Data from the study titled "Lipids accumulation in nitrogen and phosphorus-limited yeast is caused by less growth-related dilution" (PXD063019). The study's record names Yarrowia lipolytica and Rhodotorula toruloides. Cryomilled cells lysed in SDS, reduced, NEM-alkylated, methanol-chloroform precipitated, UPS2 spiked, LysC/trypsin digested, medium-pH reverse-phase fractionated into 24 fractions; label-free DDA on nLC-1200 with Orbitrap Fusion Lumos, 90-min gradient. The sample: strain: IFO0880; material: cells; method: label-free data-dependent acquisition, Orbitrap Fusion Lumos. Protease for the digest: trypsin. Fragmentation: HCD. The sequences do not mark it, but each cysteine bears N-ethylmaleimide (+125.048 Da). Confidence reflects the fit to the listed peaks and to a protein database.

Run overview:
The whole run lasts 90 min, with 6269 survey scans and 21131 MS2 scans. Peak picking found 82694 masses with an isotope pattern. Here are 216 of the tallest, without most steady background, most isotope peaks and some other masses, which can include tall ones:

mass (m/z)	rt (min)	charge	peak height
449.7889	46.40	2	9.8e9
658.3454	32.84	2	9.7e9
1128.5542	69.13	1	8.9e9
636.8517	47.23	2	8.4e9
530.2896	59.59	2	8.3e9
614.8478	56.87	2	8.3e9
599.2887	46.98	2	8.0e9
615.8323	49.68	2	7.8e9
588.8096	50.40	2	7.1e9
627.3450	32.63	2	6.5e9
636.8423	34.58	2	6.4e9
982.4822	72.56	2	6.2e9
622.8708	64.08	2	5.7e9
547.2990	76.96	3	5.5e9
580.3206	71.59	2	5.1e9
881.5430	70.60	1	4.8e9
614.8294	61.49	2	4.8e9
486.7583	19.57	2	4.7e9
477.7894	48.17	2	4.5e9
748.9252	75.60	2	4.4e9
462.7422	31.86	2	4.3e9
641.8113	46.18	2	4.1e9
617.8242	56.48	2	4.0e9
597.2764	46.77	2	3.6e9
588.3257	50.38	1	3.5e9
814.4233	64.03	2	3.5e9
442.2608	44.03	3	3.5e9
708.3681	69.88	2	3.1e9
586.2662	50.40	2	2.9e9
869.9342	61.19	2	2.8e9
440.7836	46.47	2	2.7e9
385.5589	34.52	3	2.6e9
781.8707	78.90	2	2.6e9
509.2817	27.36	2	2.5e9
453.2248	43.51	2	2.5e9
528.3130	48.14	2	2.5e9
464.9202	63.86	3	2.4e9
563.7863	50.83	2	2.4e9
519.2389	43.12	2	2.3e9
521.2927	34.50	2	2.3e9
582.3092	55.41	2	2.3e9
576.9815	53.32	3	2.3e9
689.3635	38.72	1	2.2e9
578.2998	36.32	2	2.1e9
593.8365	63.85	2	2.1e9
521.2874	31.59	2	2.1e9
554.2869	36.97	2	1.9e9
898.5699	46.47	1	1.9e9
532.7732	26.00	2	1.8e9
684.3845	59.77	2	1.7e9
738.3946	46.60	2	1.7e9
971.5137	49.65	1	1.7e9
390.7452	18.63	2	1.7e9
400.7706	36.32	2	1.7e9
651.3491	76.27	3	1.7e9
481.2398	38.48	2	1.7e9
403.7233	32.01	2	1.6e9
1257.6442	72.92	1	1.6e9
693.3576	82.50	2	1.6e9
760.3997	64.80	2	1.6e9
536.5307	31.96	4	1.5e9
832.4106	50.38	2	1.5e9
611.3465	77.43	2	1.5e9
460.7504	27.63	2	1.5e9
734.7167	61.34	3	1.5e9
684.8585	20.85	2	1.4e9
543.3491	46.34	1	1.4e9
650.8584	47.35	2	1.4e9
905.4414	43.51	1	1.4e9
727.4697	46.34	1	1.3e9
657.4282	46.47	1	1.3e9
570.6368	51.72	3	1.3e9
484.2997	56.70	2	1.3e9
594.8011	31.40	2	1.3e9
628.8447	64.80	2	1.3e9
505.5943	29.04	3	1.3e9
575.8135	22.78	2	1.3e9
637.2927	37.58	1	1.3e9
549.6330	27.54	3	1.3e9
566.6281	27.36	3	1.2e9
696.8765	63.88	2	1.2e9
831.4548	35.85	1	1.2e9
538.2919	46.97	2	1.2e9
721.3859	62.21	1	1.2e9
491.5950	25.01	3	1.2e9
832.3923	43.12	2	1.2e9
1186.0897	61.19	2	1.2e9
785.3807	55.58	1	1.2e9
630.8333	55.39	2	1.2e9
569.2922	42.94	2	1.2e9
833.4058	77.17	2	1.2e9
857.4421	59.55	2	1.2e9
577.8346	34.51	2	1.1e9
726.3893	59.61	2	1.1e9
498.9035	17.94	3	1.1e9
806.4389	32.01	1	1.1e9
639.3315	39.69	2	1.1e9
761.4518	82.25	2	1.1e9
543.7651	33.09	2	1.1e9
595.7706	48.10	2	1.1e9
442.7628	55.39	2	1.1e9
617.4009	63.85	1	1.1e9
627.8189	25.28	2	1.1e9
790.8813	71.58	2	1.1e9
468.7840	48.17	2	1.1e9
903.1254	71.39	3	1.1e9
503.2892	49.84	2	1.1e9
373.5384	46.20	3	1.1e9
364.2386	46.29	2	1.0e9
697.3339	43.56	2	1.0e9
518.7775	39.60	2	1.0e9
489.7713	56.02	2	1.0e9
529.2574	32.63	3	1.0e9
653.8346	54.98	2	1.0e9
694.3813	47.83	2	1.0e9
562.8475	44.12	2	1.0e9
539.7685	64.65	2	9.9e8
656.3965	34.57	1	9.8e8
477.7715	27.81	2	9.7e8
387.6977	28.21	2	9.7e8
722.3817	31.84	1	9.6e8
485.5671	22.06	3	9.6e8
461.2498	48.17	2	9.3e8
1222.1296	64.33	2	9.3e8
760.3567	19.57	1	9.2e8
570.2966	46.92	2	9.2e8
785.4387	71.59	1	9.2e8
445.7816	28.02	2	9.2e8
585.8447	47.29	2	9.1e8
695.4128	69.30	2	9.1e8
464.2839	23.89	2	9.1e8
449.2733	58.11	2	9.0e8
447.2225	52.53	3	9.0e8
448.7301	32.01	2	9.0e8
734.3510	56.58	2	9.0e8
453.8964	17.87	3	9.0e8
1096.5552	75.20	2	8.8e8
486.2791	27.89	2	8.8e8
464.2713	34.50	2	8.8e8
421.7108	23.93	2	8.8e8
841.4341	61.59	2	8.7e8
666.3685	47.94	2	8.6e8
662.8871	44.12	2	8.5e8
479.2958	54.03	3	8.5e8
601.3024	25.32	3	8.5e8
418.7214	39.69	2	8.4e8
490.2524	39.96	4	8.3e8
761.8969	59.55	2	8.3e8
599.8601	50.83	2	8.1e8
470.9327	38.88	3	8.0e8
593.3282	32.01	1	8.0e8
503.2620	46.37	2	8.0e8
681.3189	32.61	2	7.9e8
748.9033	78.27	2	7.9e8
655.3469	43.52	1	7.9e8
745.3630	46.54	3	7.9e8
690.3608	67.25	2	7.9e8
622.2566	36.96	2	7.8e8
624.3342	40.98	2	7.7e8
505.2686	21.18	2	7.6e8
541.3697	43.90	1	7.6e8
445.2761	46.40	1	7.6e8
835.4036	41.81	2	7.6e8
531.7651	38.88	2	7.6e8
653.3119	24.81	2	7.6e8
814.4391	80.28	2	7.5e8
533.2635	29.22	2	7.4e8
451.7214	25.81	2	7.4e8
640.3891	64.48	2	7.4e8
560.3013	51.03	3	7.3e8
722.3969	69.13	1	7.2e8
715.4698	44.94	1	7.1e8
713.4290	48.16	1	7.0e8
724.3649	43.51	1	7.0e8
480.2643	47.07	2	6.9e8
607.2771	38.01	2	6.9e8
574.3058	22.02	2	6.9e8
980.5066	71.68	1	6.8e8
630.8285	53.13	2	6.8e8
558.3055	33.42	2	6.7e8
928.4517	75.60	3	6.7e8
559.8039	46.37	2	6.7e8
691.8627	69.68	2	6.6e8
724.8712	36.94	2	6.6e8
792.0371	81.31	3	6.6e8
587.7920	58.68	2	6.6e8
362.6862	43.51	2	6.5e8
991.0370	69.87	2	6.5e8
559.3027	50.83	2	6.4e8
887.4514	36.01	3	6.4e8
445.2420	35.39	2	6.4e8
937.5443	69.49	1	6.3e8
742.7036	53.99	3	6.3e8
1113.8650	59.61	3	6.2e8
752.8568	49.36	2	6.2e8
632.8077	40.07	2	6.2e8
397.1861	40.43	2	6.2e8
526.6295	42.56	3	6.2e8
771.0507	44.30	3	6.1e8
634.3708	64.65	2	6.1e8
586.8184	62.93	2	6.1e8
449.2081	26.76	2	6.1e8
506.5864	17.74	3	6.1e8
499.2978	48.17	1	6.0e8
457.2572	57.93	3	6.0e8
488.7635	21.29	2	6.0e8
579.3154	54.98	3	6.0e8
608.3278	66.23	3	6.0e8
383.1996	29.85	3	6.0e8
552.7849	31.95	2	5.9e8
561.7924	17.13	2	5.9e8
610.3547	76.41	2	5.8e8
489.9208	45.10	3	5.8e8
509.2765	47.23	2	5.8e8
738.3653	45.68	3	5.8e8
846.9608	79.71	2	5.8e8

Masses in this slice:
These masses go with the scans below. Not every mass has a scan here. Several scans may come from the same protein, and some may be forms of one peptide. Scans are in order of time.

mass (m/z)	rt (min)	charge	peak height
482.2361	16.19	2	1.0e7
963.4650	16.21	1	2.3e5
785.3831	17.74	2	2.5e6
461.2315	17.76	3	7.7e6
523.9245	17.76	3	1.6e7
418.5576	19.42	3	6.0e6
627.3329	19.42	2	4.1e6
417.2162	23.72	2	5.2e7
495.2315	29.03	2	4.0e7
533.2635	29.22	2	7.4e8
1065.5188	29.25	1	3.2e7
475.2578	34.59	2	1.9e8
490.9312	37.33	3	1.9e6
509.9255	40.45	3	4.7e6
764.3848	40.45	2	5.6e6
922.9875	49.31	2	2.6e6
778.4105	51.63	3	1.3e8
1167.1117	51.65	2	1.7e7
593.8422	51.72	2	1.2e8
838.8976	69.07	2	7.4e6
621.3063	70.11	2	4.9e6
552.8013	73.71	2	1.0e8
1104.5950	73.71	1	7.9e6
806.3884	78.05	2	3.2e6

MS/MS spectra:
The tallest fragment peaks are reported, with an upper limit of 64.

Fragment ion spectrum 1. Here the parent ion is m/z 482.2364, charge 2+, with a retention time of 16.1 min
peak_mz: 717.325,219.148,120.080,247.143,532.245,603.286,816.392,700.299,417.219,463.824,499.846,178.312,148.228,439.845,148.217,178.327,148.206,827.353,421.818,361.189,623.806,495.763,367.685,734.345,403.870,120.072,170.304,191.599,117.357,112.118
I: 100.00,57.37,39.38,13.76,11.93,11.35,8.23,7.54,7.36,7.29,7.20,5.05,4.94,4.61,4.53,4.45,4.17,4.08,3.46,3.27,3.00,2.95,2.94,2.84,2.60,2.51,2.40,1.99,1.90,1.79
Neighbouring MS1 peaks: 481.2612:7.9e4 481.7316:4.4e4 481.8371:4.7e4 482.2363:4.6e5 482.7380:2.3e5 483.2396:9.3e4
Peptide: FVNADNQR
Confidence in the match: probable, 85%
Protein: Casein kinase II subunit alpha (AAT19DRAFT_10148, A0A2S9ZZV8)
Ions assigned:
| m/z | ion |
|---|---|
| 120.08 | imm(F) |
| 219.15 | a2+ |
| 247.14 | b2+ |
| 361.19 | b3+ |
| 417.22 | y3+ |
| 532.25 | y4+ |
| 603.29 | y5+ |
| 700.30 | y6-NH3+ |
| 717.33 | y6+ |
| 816.39 | y7+ |

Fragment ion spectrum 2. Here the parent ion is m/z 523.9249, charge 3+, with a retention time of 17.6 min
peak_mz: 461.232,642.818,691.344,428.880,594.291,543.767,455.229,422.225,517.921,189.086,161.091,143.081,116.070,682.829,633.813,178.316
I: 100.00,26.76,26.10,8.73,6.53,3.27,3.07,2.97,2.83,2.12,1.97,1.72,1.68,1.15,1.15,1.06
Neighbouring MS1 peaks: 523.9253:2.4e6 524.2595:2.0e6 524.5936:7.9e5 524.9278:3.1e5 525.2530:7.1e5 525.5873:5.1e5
Peptide: STPPTGADASAGERPR
Confidence in the match: probable, 90%
Protein: a variant or close relative of Eukaryotic translation initiation factor 3 subunit A (TIF32, A0A511K8Y7)
Ions assigned:
| m/z | ion |
|---|---|
| 161.09 | a2+ |
| 189.09 | b2+ |
| 422.23 | y8++ |
| 428.88 | y13+++ |
| 461.23 | y14+++ |
| 517.92 | parent-H2O+++ |
| 543.77 | y11++ |
| 594.29 | y12++ |
| 633.81 | y13-H2O++ |
| 642.82 | y13++ |
| 682.83 | y14-NH3++ |
| 691.34 | y14++ |

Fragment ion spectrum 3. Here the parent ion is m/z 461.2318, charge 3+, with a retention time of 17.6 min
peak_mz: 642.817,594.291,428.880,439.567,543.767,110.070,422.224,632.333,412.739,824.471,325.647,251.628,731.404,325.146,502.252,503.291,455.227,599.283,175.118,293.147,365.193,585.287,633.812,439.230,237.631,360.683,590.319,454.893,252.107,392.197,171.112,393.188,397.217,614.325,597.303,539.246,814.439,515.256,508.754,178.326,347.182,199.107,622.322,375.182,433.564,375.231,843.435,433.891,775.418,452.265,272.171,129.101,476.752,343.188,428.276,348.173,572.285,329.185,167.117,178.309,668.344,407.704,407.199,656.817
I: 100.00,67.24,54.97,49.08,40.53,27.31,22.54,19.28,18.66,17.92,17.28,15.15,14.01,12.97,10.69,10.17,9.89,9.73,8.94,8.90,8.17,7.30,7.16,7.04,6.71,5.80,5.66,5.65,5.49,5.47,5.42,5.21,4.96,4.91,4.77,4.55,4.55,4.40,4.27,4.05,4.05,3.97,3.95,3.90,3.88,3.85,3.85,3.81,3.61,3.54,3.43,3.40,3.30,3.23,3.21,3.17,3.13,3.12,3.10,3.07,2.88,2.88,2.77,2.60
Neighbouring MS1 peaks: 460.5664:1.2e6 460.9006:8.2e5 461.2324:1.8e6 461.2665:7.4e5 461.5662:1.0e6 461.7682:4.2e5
Against scan 2, the neutral mass is about 188.08 Da lighter. The two peak together, so the shorter may have broken off the longer in the ion source. The peaks in common include scan 2's y8++, y11++, y12++, y13++ and y13+++.
Peptide: PPTGADASAGERPR
Confidence in the match: confident, 99%
Protein: a variant or close relative of Eukaryotic translation initiation factor 3 subunit A (TIF32, A0A511K8Y7)
Ions assigned:
| m/z | ion |
|---|---|
| 167.12 | a2+ |
| 171.11 | int PT-CO |
| 175.12 | y1+ |
| 199.11 | int PT |
| 272.17 | y2+ |
| 343.19 | y6++ |
| 422.22 | y8++ |
| 428.28 | y3+ |
| 428.88 | y13+++ |
| 455.23 | parent-H2O+++ |
| 515.26 | y10++ |
| 539.25 | b6+ |
| 543.77 | y11++ |
| 585.29 | y12-H2O++ |
| 594.29 | y12++ |
| 633.81 | y13-H2O++ |
| 642.82 | y13++ |
| 668.34 | y6-NH3+ |
| 843.44 | y8+ |

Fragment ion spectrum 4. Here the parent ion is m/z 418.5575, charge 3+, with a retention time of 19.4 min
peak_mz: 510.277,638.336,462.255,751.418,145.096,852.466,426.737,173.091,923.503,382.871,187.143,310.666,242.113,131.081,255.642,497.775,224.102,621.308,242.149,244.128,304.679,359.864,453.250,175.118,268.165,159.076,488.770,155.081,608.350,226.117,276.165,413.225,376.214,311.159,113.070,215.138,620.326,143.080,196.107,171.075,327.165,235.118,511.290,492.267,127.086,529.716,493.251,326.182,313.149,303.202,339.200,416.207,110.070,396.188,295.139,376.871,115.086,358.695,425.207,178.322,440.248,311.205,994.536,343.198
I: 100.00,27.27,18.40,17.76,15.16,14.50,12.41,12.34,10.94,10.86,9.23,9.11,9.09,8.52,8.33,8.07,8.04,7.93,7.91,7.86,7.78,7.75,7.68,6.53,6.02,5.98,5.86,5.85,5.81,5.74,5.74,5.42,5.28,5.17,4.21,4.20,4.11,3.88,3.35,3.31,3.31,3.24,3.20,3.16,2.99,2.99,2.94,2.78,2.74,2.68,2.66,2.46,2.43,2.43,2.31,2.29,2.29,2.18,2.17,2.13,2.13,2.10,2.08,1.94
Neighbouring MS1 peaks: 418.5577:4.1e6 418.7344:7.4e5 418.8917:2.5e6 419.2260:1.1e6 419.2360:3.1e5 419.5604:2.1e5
Peptide: ASTAATLQPHTR
Confidence in the match: confident, 99%
Protein: Glutamyl-tRNA(Gln) amidotransferase subunit B, mitochondrial (AAT19DRAFT_11436, A0A2S9ZWT4)
Ions assigned:
| m/z | ion |
|---|---|
| 110.07 | imm(H) |
| 115.09 | int AA-CO |
| 131.08 | a2+ |
| 143.08 | int AA |
| 145.10 | int TA-CO |
| 155.08 | int TA-H2O |
| 159.08 | b2+ |
| 173.09 | int TA |
| 175.12 | y1+ |
| 187.14 | int TL-CO |
| 215.14 | int TL |
| 226.12 | int QP |
| 235.12 | int PH |
| 242.11 | b3-H2O+ |
| 242.15 | int LQ |
| 244.13 | int TAA |
| 255.64 | y4++ |
| 276.17 | y2+ |
| 310.67 | y5-H2O++ |
| 311.16 | y5-NH3++ |
| 313.15 | b4-H2O+ |
| 339.20 | int LQP |
| 343.20 | int TLQ |
| 376.21 | y6++ |
| 413.23 | y3+ |
| 426.74 | y7++ |
| 440.25 | int TLQP |
| 453.25 | y8-H2O++ |
| 462.26 | y8++ |
| 488.77 | y9-H2O++ |
| 492.27 | y4-H2O+ |
| 493.25 | y4-NH3+ |
| 497.78 | y9++ |
| 510.28 | y4+ |
| 620.33 | y5-H2O+ |
| 621.31 | y5-NH3+ |
| 638.34 | y5+ |
| 751.42 | y6+ |
| 852.47 | y7+ |
| 923.50 | y8+ |
| 994.54 | y9+ |

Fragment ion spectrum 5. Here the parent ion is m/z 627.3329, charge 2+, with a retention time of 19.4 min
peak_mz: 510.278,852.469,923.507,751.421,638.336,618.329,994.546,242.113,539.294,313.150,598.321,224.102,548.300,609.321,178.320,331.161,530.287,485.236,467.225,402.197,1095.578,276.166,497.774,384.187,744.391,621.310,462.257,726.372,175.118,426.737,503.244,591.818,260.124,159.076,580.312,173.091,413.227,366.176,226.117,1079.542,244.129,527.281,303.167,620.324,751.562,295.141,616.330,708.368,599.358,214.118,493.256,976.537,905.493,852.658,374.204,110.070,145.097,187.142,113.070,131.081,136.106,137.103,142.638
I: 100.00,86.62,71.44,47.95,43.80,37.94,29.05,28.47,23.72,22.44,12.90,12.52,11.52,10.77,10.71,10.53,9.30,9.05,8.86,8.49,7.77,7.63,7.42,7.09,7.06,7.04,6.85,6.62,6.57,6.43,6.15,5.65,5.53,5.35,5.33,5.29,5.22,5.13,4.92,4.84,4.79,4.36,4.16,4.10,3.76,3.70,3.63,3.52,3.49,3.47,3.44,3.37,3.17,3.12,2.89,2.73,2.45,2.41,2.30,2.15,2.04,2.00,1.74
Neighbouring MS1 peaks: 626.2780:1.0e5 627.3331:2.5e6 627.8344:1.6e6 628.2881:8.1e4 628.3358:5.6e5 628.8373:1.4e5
Same neutral mass as scan 4, in a different charge state and at about the same time. Shared peaks include scan 4's y5+, y6+, y7+, y7++, y8+, y8++, y9+ and y9++.
Peptide: ASTAATLQPHTR
Confidence in the match: confident, 99%
Protein: Glutamyl-tRNA(Gln) amidotransferase subunit B, mitochondrial (AAT19DRAFT_11436, A0A2S9ZWT4)
Ions assigned:
| m/z | ion |
|---|---|
| 110.07 | imm(H) |
| 131.08 | a2+ |
| 145.10 | int TA-CO |
| 159.08 | b2+ |
| 173.09 | int TA |
| 175.12 | y1+ |
| 226.12 | int QP |
| 242.11 | b3-H2O+ |
| 244.13 | int TAA |
| 260.12 | b3+ |
| 276.17 | y2+ |
| 303.17 | a4+ |
| 313.15 | b4-H2O+ |
| 331.16 | b4+ |
| 374.20 | a5+ |
| 384.19 | b5-H2O+ |
| 402.20 | b5+ |
| 413.23 | y3+ |
| 426.74 | y7++ |
| 462.26 | y8++ |
| 485.24 | b6-H2O+ |
| 493.26 | y4-NH3+ |
| 497.77 | y9++ |
| 503.24 | b6+ |
| 510.28 | y4+ |
| 539.29 | y10-H2O++ |
| 548.30 | y10++ |
| 591.82 | y11++ |
| 598.32 | b7-H2O+ |
| 616.33 | b7+ |
| 618.33 | parent-H2O++ |
| 620.32 | y5-H2O+ |
| 621.31 | y5-NH3+ |
| 638.34 | y5+ |
| 726.37 | b8-H2O+ |
| 744.39 | b8+ |
| 751.42 | y6+ |
| 852.47 | y7+ |
| 905.49 | y8-H2O+ |
| 923.51 | y8+ |
| 976.54 | y9-H2O+ |
| 994.55 | y9+ |
| 1079.54 | b11+ |
| 1095.58 | y10+ |

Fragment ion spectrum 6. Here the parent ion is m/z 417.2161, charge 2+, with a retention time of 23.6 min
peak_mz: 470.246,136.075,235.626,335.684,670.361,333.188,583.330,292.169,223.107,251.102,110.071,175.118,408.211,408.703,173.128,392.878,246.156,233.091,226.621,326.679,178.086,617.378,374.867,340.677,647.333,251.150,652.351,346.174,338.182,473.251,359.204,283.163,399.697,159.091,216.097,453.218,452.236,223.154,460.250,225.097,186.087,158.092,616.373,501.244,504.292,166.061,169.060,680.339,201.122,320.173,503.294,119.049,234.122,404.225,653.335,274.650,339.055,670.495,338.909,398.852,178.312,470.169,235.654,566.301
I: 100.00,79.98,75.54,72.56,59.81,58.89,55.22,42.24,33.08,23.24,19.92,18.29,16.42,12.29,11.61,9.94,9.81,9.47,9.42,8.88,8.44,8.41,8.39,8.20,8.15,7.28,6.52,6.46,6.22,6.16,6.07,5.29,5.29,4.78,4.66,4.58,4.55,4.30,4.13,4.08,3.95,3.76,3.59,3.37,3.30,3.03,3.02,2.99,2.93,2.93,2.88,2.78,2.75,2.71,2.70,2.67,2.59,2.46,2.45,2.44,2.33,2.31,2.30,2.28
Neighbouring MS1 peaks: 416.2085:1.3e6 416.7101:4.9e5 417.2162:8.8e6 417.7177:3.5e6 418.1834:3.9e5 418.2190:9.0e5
Peptide: YSLHSAR
Confidence in the match: confident, 99%
Protein: Eukaryotic translation initiation factor 3 subunit A (TIF32, A0A511K8Y7)
Ions assigned:
| m/z | ion |
|---|---|
| 110.07 | imm(H) |
| 136.08 | imm(Y) |
| 158.09 | y1-NH3+ |
| 173.13 | int SL-CO |
| 175.12 | y1+ |
| 201.12 | int SL |
| 223.11 | a2+ |
| 223.15 | int LH-CO |
| 225.10 | int HS |
| 226.62 | y4-H2O++ |
| 233.09 | b2-H2O+ |
| 235.63 | y4++ |
| 246.16 | y2+ |
| 251.10 | b2+ |
| 251.15 | int LH |
| 283.16 | y5-H2O++ |
| 292.17 | y5++ |
| 320.17 | int SLH-H2O |
| 326.68 | y6-H2O++ |
| 333.19 | y3+ |
| 335.68 | y6++ |
| 338.18 | int SLH |
| 346.17 | b3-H2O+ |
| 408.21 | parent-H2O++ |
| 408.70 | parent-NH3++ |
| 452.24 | y4-H2O+ |
| 453.22 | y4-NH3+ |
| 470.25 | y4+ |
| 473.25 | a4+ |
| 501.24 | b4+ |
| 566.30 | y5-NH3+ |
| 583.33 | y5+ |
| 652.35 | y6-H2O+ |
| 653.34 | y6-NH3+ |
| 670.36 | y6+ |

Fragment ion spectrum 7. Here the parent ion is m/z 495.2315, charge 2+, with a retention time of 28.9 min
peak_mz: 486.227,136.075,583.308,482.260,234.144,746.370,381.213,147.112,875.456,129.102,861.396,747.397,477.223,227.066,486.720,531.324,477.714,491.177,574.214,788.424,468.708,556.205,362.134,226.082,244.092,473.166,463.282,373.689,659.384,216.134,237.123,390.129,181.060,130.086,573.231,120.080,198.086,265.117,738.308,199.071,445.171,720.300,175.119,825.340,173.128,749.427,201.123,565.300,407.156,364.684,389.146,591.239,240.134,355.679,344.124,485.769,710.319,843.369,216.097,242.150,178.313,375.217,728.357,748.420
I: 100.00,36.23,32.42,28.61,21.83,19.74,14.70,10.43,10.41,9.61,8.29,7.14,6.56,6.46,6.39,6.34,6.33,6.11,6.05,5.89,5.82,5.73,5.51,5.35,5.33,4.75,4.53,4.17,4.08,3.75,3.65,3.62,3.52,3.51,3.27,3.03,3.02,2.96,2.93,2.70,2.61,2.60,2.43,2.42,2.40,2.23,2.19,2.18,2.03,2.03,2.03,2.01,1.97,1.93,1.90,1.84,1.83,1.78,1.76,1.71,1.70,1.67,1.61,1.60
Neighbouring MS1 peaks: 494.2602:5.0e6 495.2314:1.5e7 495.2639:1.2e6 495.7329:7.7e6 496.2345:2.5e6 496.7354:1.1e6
Peptide: QDYTTFSK
Confidence in the match: confident, 99%
Protein: Uncharacterized protein (AAT19DRAFT_15078, A0A2T0A9N0)
Ions assigned:
| m/z | ion |
|---|---|
| 120.08 | imm(F) |
| 129.10 | y1-H2O+ |
| 130.09 | y1-NH3+ |
| 136.08 | imm(Y) |
| 147.11 | y1+ |
| 216.10 | a2+ |
| 216.13 | y2-H2O+ |
| 226.08 | b2-H2O+ |
| 227.07 | b2-NH3+ |
| 234.14 | y2+ |
| 237.12 | int YT-CO |
| 244.09 | b2+ |
| 265.12 | int YT |
| 364.68 | y6-H2O++ |
| 373.69 | y6++ |
| 381.21 | y3+ |
| 389.15 | b3-H2O+ |
| 390.13 | b3-NH3+ |
| 407.16 | b3+ |
| 482.26 | y4+ |
| 486.23 | parent-H2O++ |
| 486.72 | parent-NH3++ |
| 491.18 | b4-NH3+ |
| 565.30 | y5-H2O+ |
| 583.31 | y5+ |
| 591.24 | b5-H2O+ |
| 728.36 | y6-H2O+ |
| 738.31 | b6-H2O+ |
| 746.37 | y6+ |
| 825.34 | b7-H2O+ |
| 861.40 | y7+ |
Apparently also in the isolation window: ISEQGSLVR/2 at m/z 494.77, with y1+ 175.12, b2+ 201.12, y5+ 531.32, y6+ 659.38, y7+ 788.42, y8+ 875.46

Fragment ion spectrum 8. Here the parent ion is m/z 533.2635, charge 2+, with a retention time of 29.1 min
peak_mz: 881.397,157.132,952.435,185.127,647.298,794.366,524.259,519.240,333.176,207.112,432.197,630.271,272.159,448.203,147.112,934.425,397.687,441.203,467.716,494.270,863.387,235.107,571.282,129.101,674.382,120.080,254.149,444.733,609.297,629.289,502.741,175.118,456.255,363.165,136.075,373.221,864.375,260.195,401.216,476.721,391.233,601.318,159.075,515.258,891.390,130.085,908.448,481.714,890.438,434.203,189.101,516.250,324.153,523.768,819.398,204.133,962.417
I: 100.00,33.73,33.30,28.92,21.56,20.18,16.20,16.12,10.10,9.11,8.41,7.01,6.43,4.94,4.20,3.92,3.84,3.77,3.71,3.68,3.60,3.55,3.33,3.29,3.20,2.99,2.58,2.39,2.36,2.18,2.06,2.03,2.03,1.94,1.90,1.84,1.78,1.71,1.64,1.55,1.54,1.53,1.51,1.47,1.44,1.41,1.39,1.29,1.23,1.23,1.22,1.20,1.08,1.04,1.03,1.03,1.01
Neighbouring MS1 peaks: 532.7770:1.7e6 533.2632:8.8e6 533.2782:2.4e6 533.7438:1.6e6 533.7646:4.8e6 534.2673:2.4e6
Peptide: LASFQADGEK
Confidence in the match: confident, 99%
Protein: Eukaryotic translation initiation factor 3 subunit A (TIF32, A0A511K8Y7)
Ions assigned:
| m/z | ion |
|---|---|
| 120.08 | imm(F) |
| 129.10 | y1-H2O+ |
| 130.09 | y1-NH3+ |
| 147.11 | y1+ |
| 157.13 | a2+ |
| 159.08 | int AS |
| 185.13 | b2+ |
| 207.11 | int SF-CO |
| 235.11 | int SF |
| 254.15 | b3-H2O+ |
| 272.16 | b3+ |
| 324.15 | y6++ |
| 333.18 | y3+ |
| 363.17 | int SFQ |
| 397.69 | y7++ |
| 401.22 | b4-H2O+ |
| 432.20 | y8-H2O++ |
| 434.20 | int ASFQ |
| 441.20 | y8++ |
| 448.20 | y4+ |
| 467.72 | y9-H2O++ |
| 476.72 | y9++ |
| 519.24 | y5+ |
| 524.26 | parent-H2O++ |
| 629.29 | y6-H2O+ |
| 630.27 | y6-NH3+ |
| 647.30 | y6+ |
| 794.37 | y7+ |
| 863.39 | y8-H2O+ |
| 864.38 | y8-NH3+ |
| 881.40 | y8+ |
| 934.43 | y9-H2O+ |
| 952.44 | y9+ |

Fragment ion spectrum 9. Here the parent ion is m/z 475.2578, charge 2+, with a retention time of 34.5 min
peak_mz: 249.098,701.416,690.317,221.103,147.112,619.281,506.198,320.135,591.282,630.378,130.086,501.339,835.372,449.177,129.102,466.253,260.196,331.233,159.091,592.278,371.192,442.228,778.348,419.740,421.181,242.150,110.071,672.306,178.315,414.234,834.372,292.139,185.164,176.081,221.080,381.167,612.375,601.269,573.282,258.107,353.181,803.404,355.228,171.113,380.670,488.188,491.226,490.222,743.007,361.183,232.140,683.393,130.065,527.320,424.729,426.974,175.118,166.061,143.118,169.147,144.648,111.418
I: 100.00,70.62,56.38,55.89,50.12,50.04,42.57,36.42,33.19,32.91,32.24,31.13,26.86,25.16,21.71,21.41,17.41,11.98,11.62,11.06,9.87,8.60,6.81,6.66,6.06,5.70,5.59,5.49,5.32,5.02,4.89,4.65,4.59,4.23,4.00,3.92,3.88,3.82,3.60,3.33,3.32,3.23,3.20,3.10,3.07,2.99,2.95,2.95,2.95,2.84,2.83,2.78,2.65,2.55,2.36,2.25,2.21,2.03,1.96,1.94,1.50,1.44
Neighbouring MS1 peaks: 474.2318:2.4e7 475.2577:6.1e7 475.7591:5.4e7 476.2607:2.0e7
Peptide: [Gln->pyro-Glu]-QHAEGLAIK
Confidence in the match: confident, 99%
Protein: Eukaryotic translation initiation factor 3 subunit A (TIF32, A0A511K8Y7)
Ions assigned:
| m/z | ion |
|---|---|
| 110.07 | imm(H) |
| 129.10 | y1-H2O+ |
| 130.09 | y1-NH3+ |
| 143.12 | int GL-CO |
| 147.11 | y1+ |
| 171.11 | int GL |
| 221.10 | a2+ |
| 242.15 | int GLA |
| 249.10 | b2+ |
| 258.11 | int AEG |
| 260.20 | y2+ |
| 292.14 | a3+ |
| 320.14 | b3+ |
| 331.23 | y3+ |
| 371.19 | int AEGL |
| 419.74 | y8++ |
| 421.18 | a4+ |
| 449.18 | b4+ |
| 466.25 | parent-H2O++ |
| 488.19 | b5-H2O+ |
| 501.34 | y5+ |
| 506.20 | b5+ |
| 601.27 | b6-H2O+ |
| 612.38 | y6-H2O+ |
| 619.28 | b6+ |
| 630.38 | y6+ |
| 672.31 | b7-H2O+ |
| 690.32 | b7+ |
| 701.42 | y7+ |
| 803.40 | b8+ |

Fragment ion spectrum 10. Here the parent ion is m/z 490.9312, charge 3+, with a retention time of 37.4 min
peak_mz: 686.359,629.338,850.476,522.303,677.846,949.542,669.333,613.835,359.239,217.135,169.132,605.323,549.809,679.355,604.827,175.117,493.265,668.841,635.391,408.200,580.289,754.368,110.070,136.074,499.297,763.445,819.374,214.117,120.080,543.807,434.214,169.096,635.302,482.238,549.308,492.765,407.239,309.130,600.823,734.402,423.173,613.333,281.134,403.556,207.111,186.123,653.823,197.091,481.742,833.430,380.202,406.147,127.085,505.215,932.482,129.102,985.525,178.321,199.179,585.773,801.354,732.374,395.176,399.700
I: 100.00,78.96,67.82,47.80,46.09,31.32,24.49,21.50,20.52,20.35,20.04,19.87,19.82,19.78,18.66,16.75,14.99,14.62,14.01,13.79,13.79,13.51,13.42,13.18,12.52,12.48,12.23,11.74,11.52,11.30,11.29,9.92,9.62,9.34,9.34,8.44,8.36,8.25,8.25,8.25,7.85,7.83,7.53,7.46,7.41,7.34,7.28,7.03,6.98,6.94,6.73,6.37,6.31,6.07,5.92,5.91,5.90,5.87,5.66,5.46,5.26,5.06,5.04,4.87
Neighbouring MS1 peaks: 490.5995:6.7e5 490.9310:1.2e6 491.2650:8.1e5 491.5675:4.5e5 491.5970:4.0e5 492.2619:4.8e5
Peptide: VNGGGHVSQIYAIR
Confidence in the match: confident, 99%
Protein: 40S ribosomal protein S16 (B0I71DRAFT_130800, A0A1D8N7N3, Yarrowia lipolytica)
Ions assigned:
| m/z | ion |
|---|---|
| 110.07 | imm(H) |
| 136.07 | imm(Y) |
| 175.12 | y1+ |
| 186.12 | a2+ |
| 197.09 | b2-NH3+ |
| 214.12 | b2+ |
| 309.13 | int GGGH |
| 359.24 | y3+ |
| 505.22 | b6-NH3+ |
| 522.30 | y4+ |
| 543.81 | y9++ |
| 600.82 | y11++ |
| 629.34 | y12++ |
| 635.39 | y5+ |
| 677.85 | y13-NH3++ |
| 686.36 | y13++ |
| 763.45 | y6+ |
| 819.37 | b9-NH3+ |
| 850.48 | y7+ |
| 949.54 | y8+ |

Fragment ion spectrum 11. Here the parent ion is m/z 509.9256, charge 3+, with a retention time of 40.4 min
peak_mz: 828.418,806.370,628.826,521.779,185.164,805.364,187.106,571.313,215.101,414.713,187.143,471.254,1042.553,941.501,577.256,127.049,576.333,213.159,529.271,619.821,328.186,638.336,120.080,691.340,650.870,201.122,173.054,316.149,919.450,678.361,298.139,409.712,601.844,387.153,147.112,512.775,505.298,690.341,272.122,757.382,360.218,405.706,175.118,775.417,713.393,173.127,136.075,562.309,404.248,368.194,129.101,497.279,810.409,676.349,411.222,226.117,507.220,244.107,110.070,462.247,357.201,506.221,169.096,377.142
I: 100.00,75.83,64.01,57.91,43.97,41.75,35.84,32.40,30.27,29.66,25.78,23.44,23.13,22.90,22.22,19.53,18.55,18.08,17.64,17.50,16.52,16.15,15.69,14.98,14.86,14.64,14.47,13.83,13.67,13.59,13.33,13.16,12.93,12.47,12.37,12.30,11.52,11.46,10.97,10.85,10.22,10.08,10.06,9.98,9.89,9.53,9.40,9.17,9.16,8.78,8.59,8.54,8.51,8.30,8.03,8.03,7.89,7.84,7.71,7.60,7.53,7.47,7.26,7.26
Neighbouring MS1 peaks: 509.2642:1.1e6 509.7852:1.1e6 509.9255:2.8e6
Peptide: GDVDVTIDHATGSIK
Confidence in the match: confident, 99%
Protein: Eukaryotic translation initiation factor 3 subunit A (TIF32, A0A511K8Y7)
Ions assigned:
| m/z | ion |
|---|---|
| 110.07 | imm(H) |
| 129.10 | y1-H2O+ |
| 147.11 | y1+ |
| 173.05 | b2+ |
| 173.13 | int VT-CO |
| 187.11 | int DV-CO |
| 201.12 | int VT |
| 215.10 | int DV |
| 272.12 | b3+ |
| 298.14 | int DVT-H2O |
| 316.15 | int DVT |
| 357.20 | y7++ |
| 387.15 | b4+ |
| 404.25 | y4+ |
| 405.71 | y8-H2O++ |
| 414.71 | y8++ |
| 462.25 | y9-H2O++ |
| 471.25 | y9++ |
| 505.30 | y5+ |
| 512.78 | y10-H2O++ |
| 521.78 | y10++ |
| 562.31 | y11-H2O++ |
| 571.31 | y11++ |
| 576.33 | y6+ |
| 619.82 | y12-H2O++ |
| 628.83 | y12++ |
| 678.36 | y13++ |
| 691.34 | b14++ |
| 713.39 | y7+ |
| 810.41 | y8-H2O+ |
| 828.42 | y8+ |
| 941.50 | y9+ |
| 1042.55 | y10+ |

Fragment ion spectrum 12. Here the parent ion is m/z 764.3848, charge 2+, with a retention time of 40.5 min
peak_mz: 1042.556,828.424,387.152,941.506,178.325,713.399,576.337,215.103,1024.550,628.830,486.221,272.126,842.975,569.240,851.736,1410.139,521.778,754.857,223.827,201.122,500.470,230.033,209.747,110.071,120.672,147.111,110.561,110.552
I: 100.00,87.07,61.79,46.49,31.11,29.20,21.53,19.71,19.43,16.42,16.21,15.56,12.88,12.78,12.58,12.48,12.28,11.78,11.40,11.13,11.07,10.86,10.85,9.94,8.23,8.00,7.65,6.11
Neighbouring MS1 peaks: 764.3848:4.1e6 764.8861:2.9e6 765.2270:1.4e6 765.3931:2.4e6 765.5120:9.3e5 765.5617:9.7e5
Same neutral mass as scan 11, in a different charge state and at about the same time. Shared peaks include that scan's y1+, y6+, y7+, y8+, y9+, y10+, y10++ and y12++.
Peptide: GDVDVTIDHATGSIK
Confidence in the match: confident, 99%
Protein: Eukaryotic translation initiation factor 3 subunit A (TIF32, A0A511K8Y7)
Ions assigned:
| m/z | ion |
|---|---|
| 110.07 | imm(H) |
| 147.11 | y1+ |
| 215.10 | int DV |
| 272.13 | b3+ |
| 387.15 | b4+ |
| 486.22 | b5+ |
| 521.78 | y10++ |
| 576.34 | y6+ |
| 628.83 | y12++ |
| 713.40 | y7+ |
| 828.42 | y8+ |
| 941.51 | y9+ |
| 1024.55 | y10-H2O+ |
| 1042.56 | y10+ |

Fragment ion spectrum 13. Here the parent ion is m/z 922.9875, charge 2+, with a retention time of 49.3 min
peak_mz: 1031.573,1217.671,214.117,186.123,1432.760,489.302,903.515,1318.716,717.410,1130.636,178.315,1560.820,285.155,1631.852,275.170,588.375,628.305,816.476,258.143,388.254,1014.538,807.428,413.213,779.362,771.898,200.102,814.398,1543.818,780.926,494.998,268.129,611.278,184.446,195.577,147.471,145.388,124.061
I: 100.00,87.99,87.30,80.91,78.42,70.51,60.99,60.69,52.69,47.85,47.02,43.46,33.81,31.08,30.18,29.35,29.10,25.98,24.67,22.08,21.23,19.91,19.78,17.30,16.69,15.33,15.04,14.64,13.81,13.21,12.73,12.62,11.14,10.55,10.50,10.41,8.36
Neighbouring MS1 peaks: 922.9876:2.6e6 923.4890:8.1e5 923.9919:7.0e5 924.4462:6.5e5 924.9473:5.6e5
Peptide: NVAQNTSVQSVEVTIQK
Confidence in the match: confident, 99%
Protein: Eukaryotic translation initiation factor 3 subunit A (TIF32, A0A511K8Y7)
Ions assigned:
| m/z | ion |
|---|---|
| 186.12 | a2+ |
| 200.10 | int AQ |
| 214.12 | b2+ |
| 258.14 | y2-NH3+ |
| 268.13 | b3-NH3+ |
| 275.17 | y2+ |
| 285.16 | b3+ |
| 388.25 | y3+ |
| 413.21 | b4+ |
| 489.30 | y4+ |
| 588.38 | y5+ |
| 611.28 | b6-NH3+ |
| 628.31 | b6+ |
| 717.41 | y6+ |
| 771.90 | y14-H2O++ |
| 807.43 | y15-H2O++ |
| 814.40 | b8+ |
| 816.48 | y7+ |
| 903.52 | y8+ |
| 1014.54 | y9-NH3+ |
| 1031.57 | y9+ |
| 1130.64 | y10+ |
| 1217.67 | y11+ |
| 1318.72 | y12+ |
| 1432.76 | y13+ |
| 1560.82 | y14+ |
| 1631.85 | y15+ |

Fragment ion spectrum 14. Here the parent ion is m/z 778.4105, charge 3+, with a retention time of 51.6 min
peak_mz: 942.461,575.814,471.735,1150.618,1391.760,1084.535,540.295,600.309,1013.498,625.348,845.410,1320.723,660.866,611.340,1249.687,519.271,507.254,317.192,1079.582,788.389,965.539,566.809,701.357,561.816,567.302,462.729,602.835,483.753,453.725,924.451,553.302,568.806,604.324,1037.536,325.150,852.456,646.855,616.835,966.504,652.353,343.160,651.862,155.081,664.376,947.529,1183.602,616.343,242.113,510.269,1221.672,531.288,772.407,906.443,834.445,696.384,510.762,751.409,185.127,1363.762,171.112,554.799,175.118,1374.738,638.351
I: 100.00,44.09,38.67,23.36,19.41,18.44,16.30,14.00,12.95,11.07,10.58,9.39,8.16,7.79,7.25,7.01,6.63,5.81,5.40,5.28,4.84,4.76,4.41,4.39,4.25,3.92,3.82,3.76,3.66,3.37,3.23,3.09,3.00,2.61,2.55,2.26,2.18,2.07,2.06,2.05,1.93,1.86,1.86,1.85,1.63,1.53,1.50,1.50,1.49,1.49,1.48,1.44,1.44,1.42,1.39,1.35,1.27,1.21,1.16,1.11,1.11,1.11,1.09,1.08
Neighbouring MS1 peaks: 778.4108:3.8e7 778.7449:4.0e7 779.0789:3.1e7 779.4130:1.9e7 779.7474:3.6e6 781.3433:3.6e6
Peptide: LAQTLHSTLNAVAAPGSTPADAAR
Confidence in the match: confident, 99%
Protein: a variant or close relative of Eukaryotic translation initiation factor 3 subunit A (TIF32, A0A511K8Y7)
Ions assigned:
| m/z | ion |
|---|---|
| 155.08 | int PG |
| 171.11 | int AV |
| 175.12 | y1+ |
| 185.13 | b2+ |
| 242.11 | int PGS |
| 317.19 | y3+ |
| 343.16 | int PGST |
| 462.73 | y10-H2O++ |
| 471.74 | y10++ |
| 507.25 | y11++ |
| 531.29 | b10-H2O++ |
| 540.30 | b10++ |
| 566.81 | b11-H2O++ |
| 567.30 | b11-NH3++ |
| 575.81 | b11++ |
| 600.31 | y6+ |
| 616.34 | b12-H2O++ |
| 616.84 | b12-NH3++ |
| 625.35 | b12++ |
| 651.86 | b13-H2O++ |
| 652.35 | b13-NH3++ |
| 660.87 | b13++ |
| 664.38 | b6+ |
| 696.38 | b14++ |
| 701.36 | y7+ |
| 751.41 | b7+ |
| 772.41 | parent-H2O+++ |
| 788.39 | y8+ |
| 834.45 | b8-H2O+ |
| 845.41 | y9+ |
| 852.46 | b8+ |
| 924.45 | y10-H2O+ |
| 942.46 | y10+ |
| 947.53 | b9-H2O+ |
| 965.54 | b9+ |
| 1013.50 | y11+ |
| 1079.58 | b10+ |
| 1084.54 | y12+ |
| 1150.62 | b11+ |
| 1183.60 | y13+ |
| 1249.69 | b12+ |
| 1320.72 | b13+ |
| 1363.76 | a14+ |
| 1374.74 | b14-NH3+ |
| 1391.76 | b14+ |

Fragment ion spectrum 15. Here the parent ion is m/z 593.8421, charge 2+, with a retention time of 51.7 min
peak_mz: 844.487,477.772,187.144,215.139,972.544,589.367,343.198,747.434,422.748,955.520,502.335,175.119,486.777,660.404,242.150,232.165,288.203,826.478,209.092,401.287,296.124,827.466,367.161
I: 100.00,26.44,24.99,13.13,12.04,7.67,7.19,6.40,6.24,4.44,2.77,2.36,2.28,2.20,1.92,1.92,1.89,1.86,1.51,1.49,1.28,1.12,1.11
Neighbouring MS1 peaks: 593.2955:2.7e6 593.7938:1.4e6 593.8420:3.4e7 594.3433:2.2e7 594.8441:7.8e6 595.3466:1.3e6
Peptide: TLQPSASTLLR
Confidence in the match: confident, 99%
Protein: Eukaryotic translation initiation factor 3 subunit A (TIF32, A0A511K8Y7)
Ions assigned:
| m/z | ion |
|---|---|
| 175.12 | y1+ |
| 187.14 | a2+ |
| 215.14 | b2+ |
| 242.15 | int LQ |
| 288.20 | y2+ |
| 343.20 | b3+ |
| 401.29 | y3+ |
| 422.75 | y8++ |
| 477.77 | y9-H2O++ |
| 486.78 | y9++ |
| 502.34 | y4+ |
| 589.37 | y5+ |
| 660.40 | y6+ |
| 747.43 | y7+ |
| 826.48 | y8-H2O+ |
| 827.47 | y8-NH3+ |
| 844.49 | y8+ |
| 955.52 | y9-NH3+ |
| 972.54 | y9+ |

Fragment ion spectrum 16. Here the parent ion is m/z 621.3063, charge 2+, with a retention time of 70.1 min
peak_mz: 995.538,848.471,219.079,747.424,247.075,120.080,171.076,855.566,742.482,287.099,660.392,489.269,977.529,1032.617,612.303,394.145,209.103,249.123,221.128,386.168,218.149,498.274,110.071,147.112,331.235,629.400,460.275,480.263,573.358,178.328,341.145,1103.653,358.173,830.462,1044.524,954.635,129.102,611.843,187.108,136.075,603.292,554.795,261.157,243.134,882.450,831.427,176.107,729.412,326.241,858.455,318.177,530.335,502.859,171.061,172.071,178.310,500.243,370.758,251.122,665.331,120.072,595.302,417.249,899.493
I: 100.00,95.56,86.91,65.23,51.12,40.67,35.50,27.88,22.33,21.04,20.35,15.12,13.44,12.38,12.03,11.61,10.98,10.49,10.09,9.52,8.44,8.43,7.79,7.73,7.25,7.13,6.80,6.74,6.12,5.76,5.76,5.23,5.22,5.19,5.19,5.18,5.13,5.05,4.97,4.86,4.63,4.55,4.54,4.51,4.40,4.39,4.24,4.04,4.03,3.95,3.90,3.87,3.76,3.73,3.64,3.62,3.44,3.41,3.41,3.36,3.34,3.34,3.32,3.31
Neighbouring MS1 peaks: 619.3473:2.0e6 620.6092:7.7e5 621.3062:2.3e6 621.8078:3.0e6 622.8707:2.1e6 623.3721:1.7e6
Peptide: DMFTSSLEIAK
Confidence in the match: confident, 99%
Protein: Eukaryotic translation initiation factor 3 subunit A (TIF32, A0A511K8Y7)
Ions assigned:
| m/z | ion |
|---|---|
| 120.08 | imm(F) |
| 129.10 | y1-H2O+ |
| 147.11 | y1+ |
| 218.15 | y2+ |
| 219.08 | a2+ |
| 221.13 | int FT-CO |
| 243.13 | int LE |
| 247.08 | b2+ |
| 249.12 | int FT |
| 331.24 | y3+ |
| 394.15 | b3+ |
| 460.28 | y4+ |
| 489.27 | y9-H2O++ |
| 498.27 | y9++ |
| 573.36 | y5+ |
| 612.30 | parent-H2O++ |
| 660.39 | y6+ |
| 729.41 | y7-H2O+ |
| 747.42 | y7+ |
| 830.46 | y8-H2O+ |
| 848.47 | y8+ |
| 977.53 | y9-H2O+ |
| 995.54 | y9+ |

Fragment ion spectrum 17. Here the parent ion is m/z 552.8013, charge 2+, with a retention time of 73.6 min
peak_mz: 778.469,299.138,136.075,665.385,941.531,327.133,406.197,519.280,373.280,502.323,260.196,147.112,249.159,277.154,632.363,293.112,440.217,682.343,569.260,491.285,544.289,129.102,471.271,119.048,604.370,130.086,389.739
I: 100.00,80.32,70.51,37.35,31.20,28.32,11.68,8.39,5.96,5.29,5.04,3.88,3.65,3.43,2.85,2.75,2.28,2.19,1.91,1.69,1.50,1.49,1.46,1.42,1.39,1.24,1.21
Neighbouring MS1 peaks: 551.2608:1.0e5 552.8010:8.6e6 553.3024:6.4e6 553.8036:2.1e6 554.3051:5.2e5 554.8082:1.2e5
Peptide: YYIYELLK
Confidence in the match: confident, 99%
Protein: Casein kinase II subunit alpha (AAT19DRAFT_10148, A0A2S9ZZV8)
Ions assigned:
| m/z | ion |
|---|---|
| 129.10 | y1-H2O+ |
| 130.09 | y1-NH3+ |
| 136.08 | imm(Y) |
| 147.11 | y1+ |
| 249.16 | int YI-CO |
| 260.20 | y2+ |
| 277.15 | int YI |
| 293.11 | int YE |
| 299.14 | a2+ |
| 327.13 | b2+ |
| 373.28 | y3+ |
| 389.74 | y6++ |
| 406.20 | int IYE |
| 440.22 | b3+ |
| 471.27 | y7++ |
| 502.32 | y4+ |
| 519.28 | int IYEL |
| 544.29 | parent-NH3++ |
| 569.26 | int YIYE |
| 665.39 | y5+ |
| 778.47 | y6+ |
| 941.53 | y7+ |

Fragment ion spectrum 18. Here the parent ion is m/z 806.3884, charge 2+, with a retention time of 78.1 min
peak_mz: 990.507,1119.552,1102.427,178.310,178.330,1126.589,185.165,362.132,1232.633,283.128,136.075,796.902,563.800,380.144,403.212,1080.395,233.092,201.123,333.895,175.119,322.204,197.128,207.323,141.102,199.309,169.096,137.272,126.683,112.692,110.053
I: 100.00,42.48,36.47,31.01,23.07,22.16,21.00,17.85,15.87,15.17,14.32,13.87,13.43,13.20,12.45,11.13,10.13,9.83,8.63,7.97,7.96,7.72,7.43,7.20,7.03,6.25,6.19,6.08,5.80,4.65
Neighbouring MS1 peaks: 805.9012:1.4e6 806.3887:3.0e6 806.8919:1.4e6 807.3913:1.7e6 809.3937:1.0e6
Peptide: YSEIEPTELFPMR
Confidence in the match: probable, 90%
Protein: ATP-dependent DNA helicase PIF1 (PIF1, A0A0K3C6U0)
Ions assigned:
| m/z | ion |
|---|---|
| 136.08 | imm(Y) |
| 175.12 | y1+ |
| 233.09 | b2-H2O+ |
| 362.13 | b3-H2O+ |
| 380.14 | b3+ |
| 403.21 | y3+ |
| 990.51 | y8+ |
| 1119.55 | y9+ |
| 1232.63 | y10+ |

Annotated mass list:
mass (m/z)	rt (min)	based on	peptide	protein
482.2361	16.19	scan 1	FVNADNQR	Casein kinase II subunit alpha (A0A2S9ZZV8)
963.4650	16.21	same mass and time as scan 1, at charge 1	FVNADNQR	Casein kinase II subunit alpha (A0A2S9ZZV8)
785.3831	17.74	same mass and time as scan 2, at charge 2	STPPTGADASAGERPR	a variant or close relative of TIF32
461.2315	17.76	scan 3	PPTGADASAGERPR	a variant or close relative of TIF32
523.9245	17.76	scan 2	STPPTGADASAGERPR	a variant or close relative of TIF32
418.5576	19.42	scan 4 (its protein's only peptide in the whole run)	ASTAATLQPHTR	Glutamyl-tRNA(Gln) amidotransferase subunit B, mitochondrial (A0A2S9ZWT4) (rests on one peptide)
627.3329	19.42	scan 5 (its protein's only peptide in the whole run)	ASTAATLQPHTR	Glutamyl-tRNA(Gln) amidotransferase subunit B, mitochondrial (A0A2S9ZWT4) (rests on one peptide)
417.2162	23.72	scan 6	YSLHSAR	TIF32
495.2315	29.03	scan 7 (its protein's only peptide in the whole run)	QDYTTFSK	Uncharacterized protein (A0A2T0A9N0) (rests on one peptide)
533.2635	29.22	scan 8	LASFQADGEK	TIF32
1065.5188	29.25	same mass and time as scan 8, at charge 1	LASFQADGEK	TIF32
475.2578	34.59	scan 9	[Gln->pyro-Glu]-QHAEGLAIK	TIF32
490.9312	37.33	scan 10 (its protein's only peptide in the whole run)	VNGGGHVSQIYAIR	40S ribosomal protein S16 (A0A1D8N7N3) (rests on one peptide)
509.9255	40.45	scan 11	GDVDVTIDHATGSIK	TIF32
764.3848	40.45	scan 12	GDVDVTIDHATGSIK	TIF32
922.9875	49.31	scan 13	NVAQNTSVQSVEVTIQK	TIF32
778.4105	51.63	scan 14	LAQTLHSTLNAVAAPGSTPADAAR	a variant or close relative of TIF32
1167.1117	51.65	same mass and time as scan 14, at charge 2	LAQTLHSTLNAVAAPGSTPADAAR	a variant or close relative of TIF32
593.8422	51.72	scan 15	TLQPSASTLLR	TIF32
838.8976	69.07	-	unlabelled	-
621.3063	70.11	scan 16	DMFTSSLEIAK	TIF32
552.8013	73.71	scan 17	YYIYELLK	Casein kinase II subunit alpha (A0A2S9ZZV8)
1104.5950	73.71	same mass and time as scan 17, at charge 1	YYIYELLK	Casein kinase II subunit alpha (A0A2S9ZZV8)
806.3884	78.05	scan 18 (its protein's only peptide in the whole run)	YSEIEPTELFPMR	PIF1 (rests on one peptide)

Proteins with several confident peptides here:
- Scans 1 and 17: 2 peptides of Casein kinase II subunit alpha (AAT19DRAFT_10148, A0A2S9ZZV8). These scans cover residues 141-148 and 290-297 of its 351 residues.
- Scans 2, 3, 6, 8, 9, 11, 12, 13, 14, 15 and 16: 10 peptides of Eukaryotic translation initiation factor 3 subunit A (TIF32, A0A511K8Y7) or of its close relatives.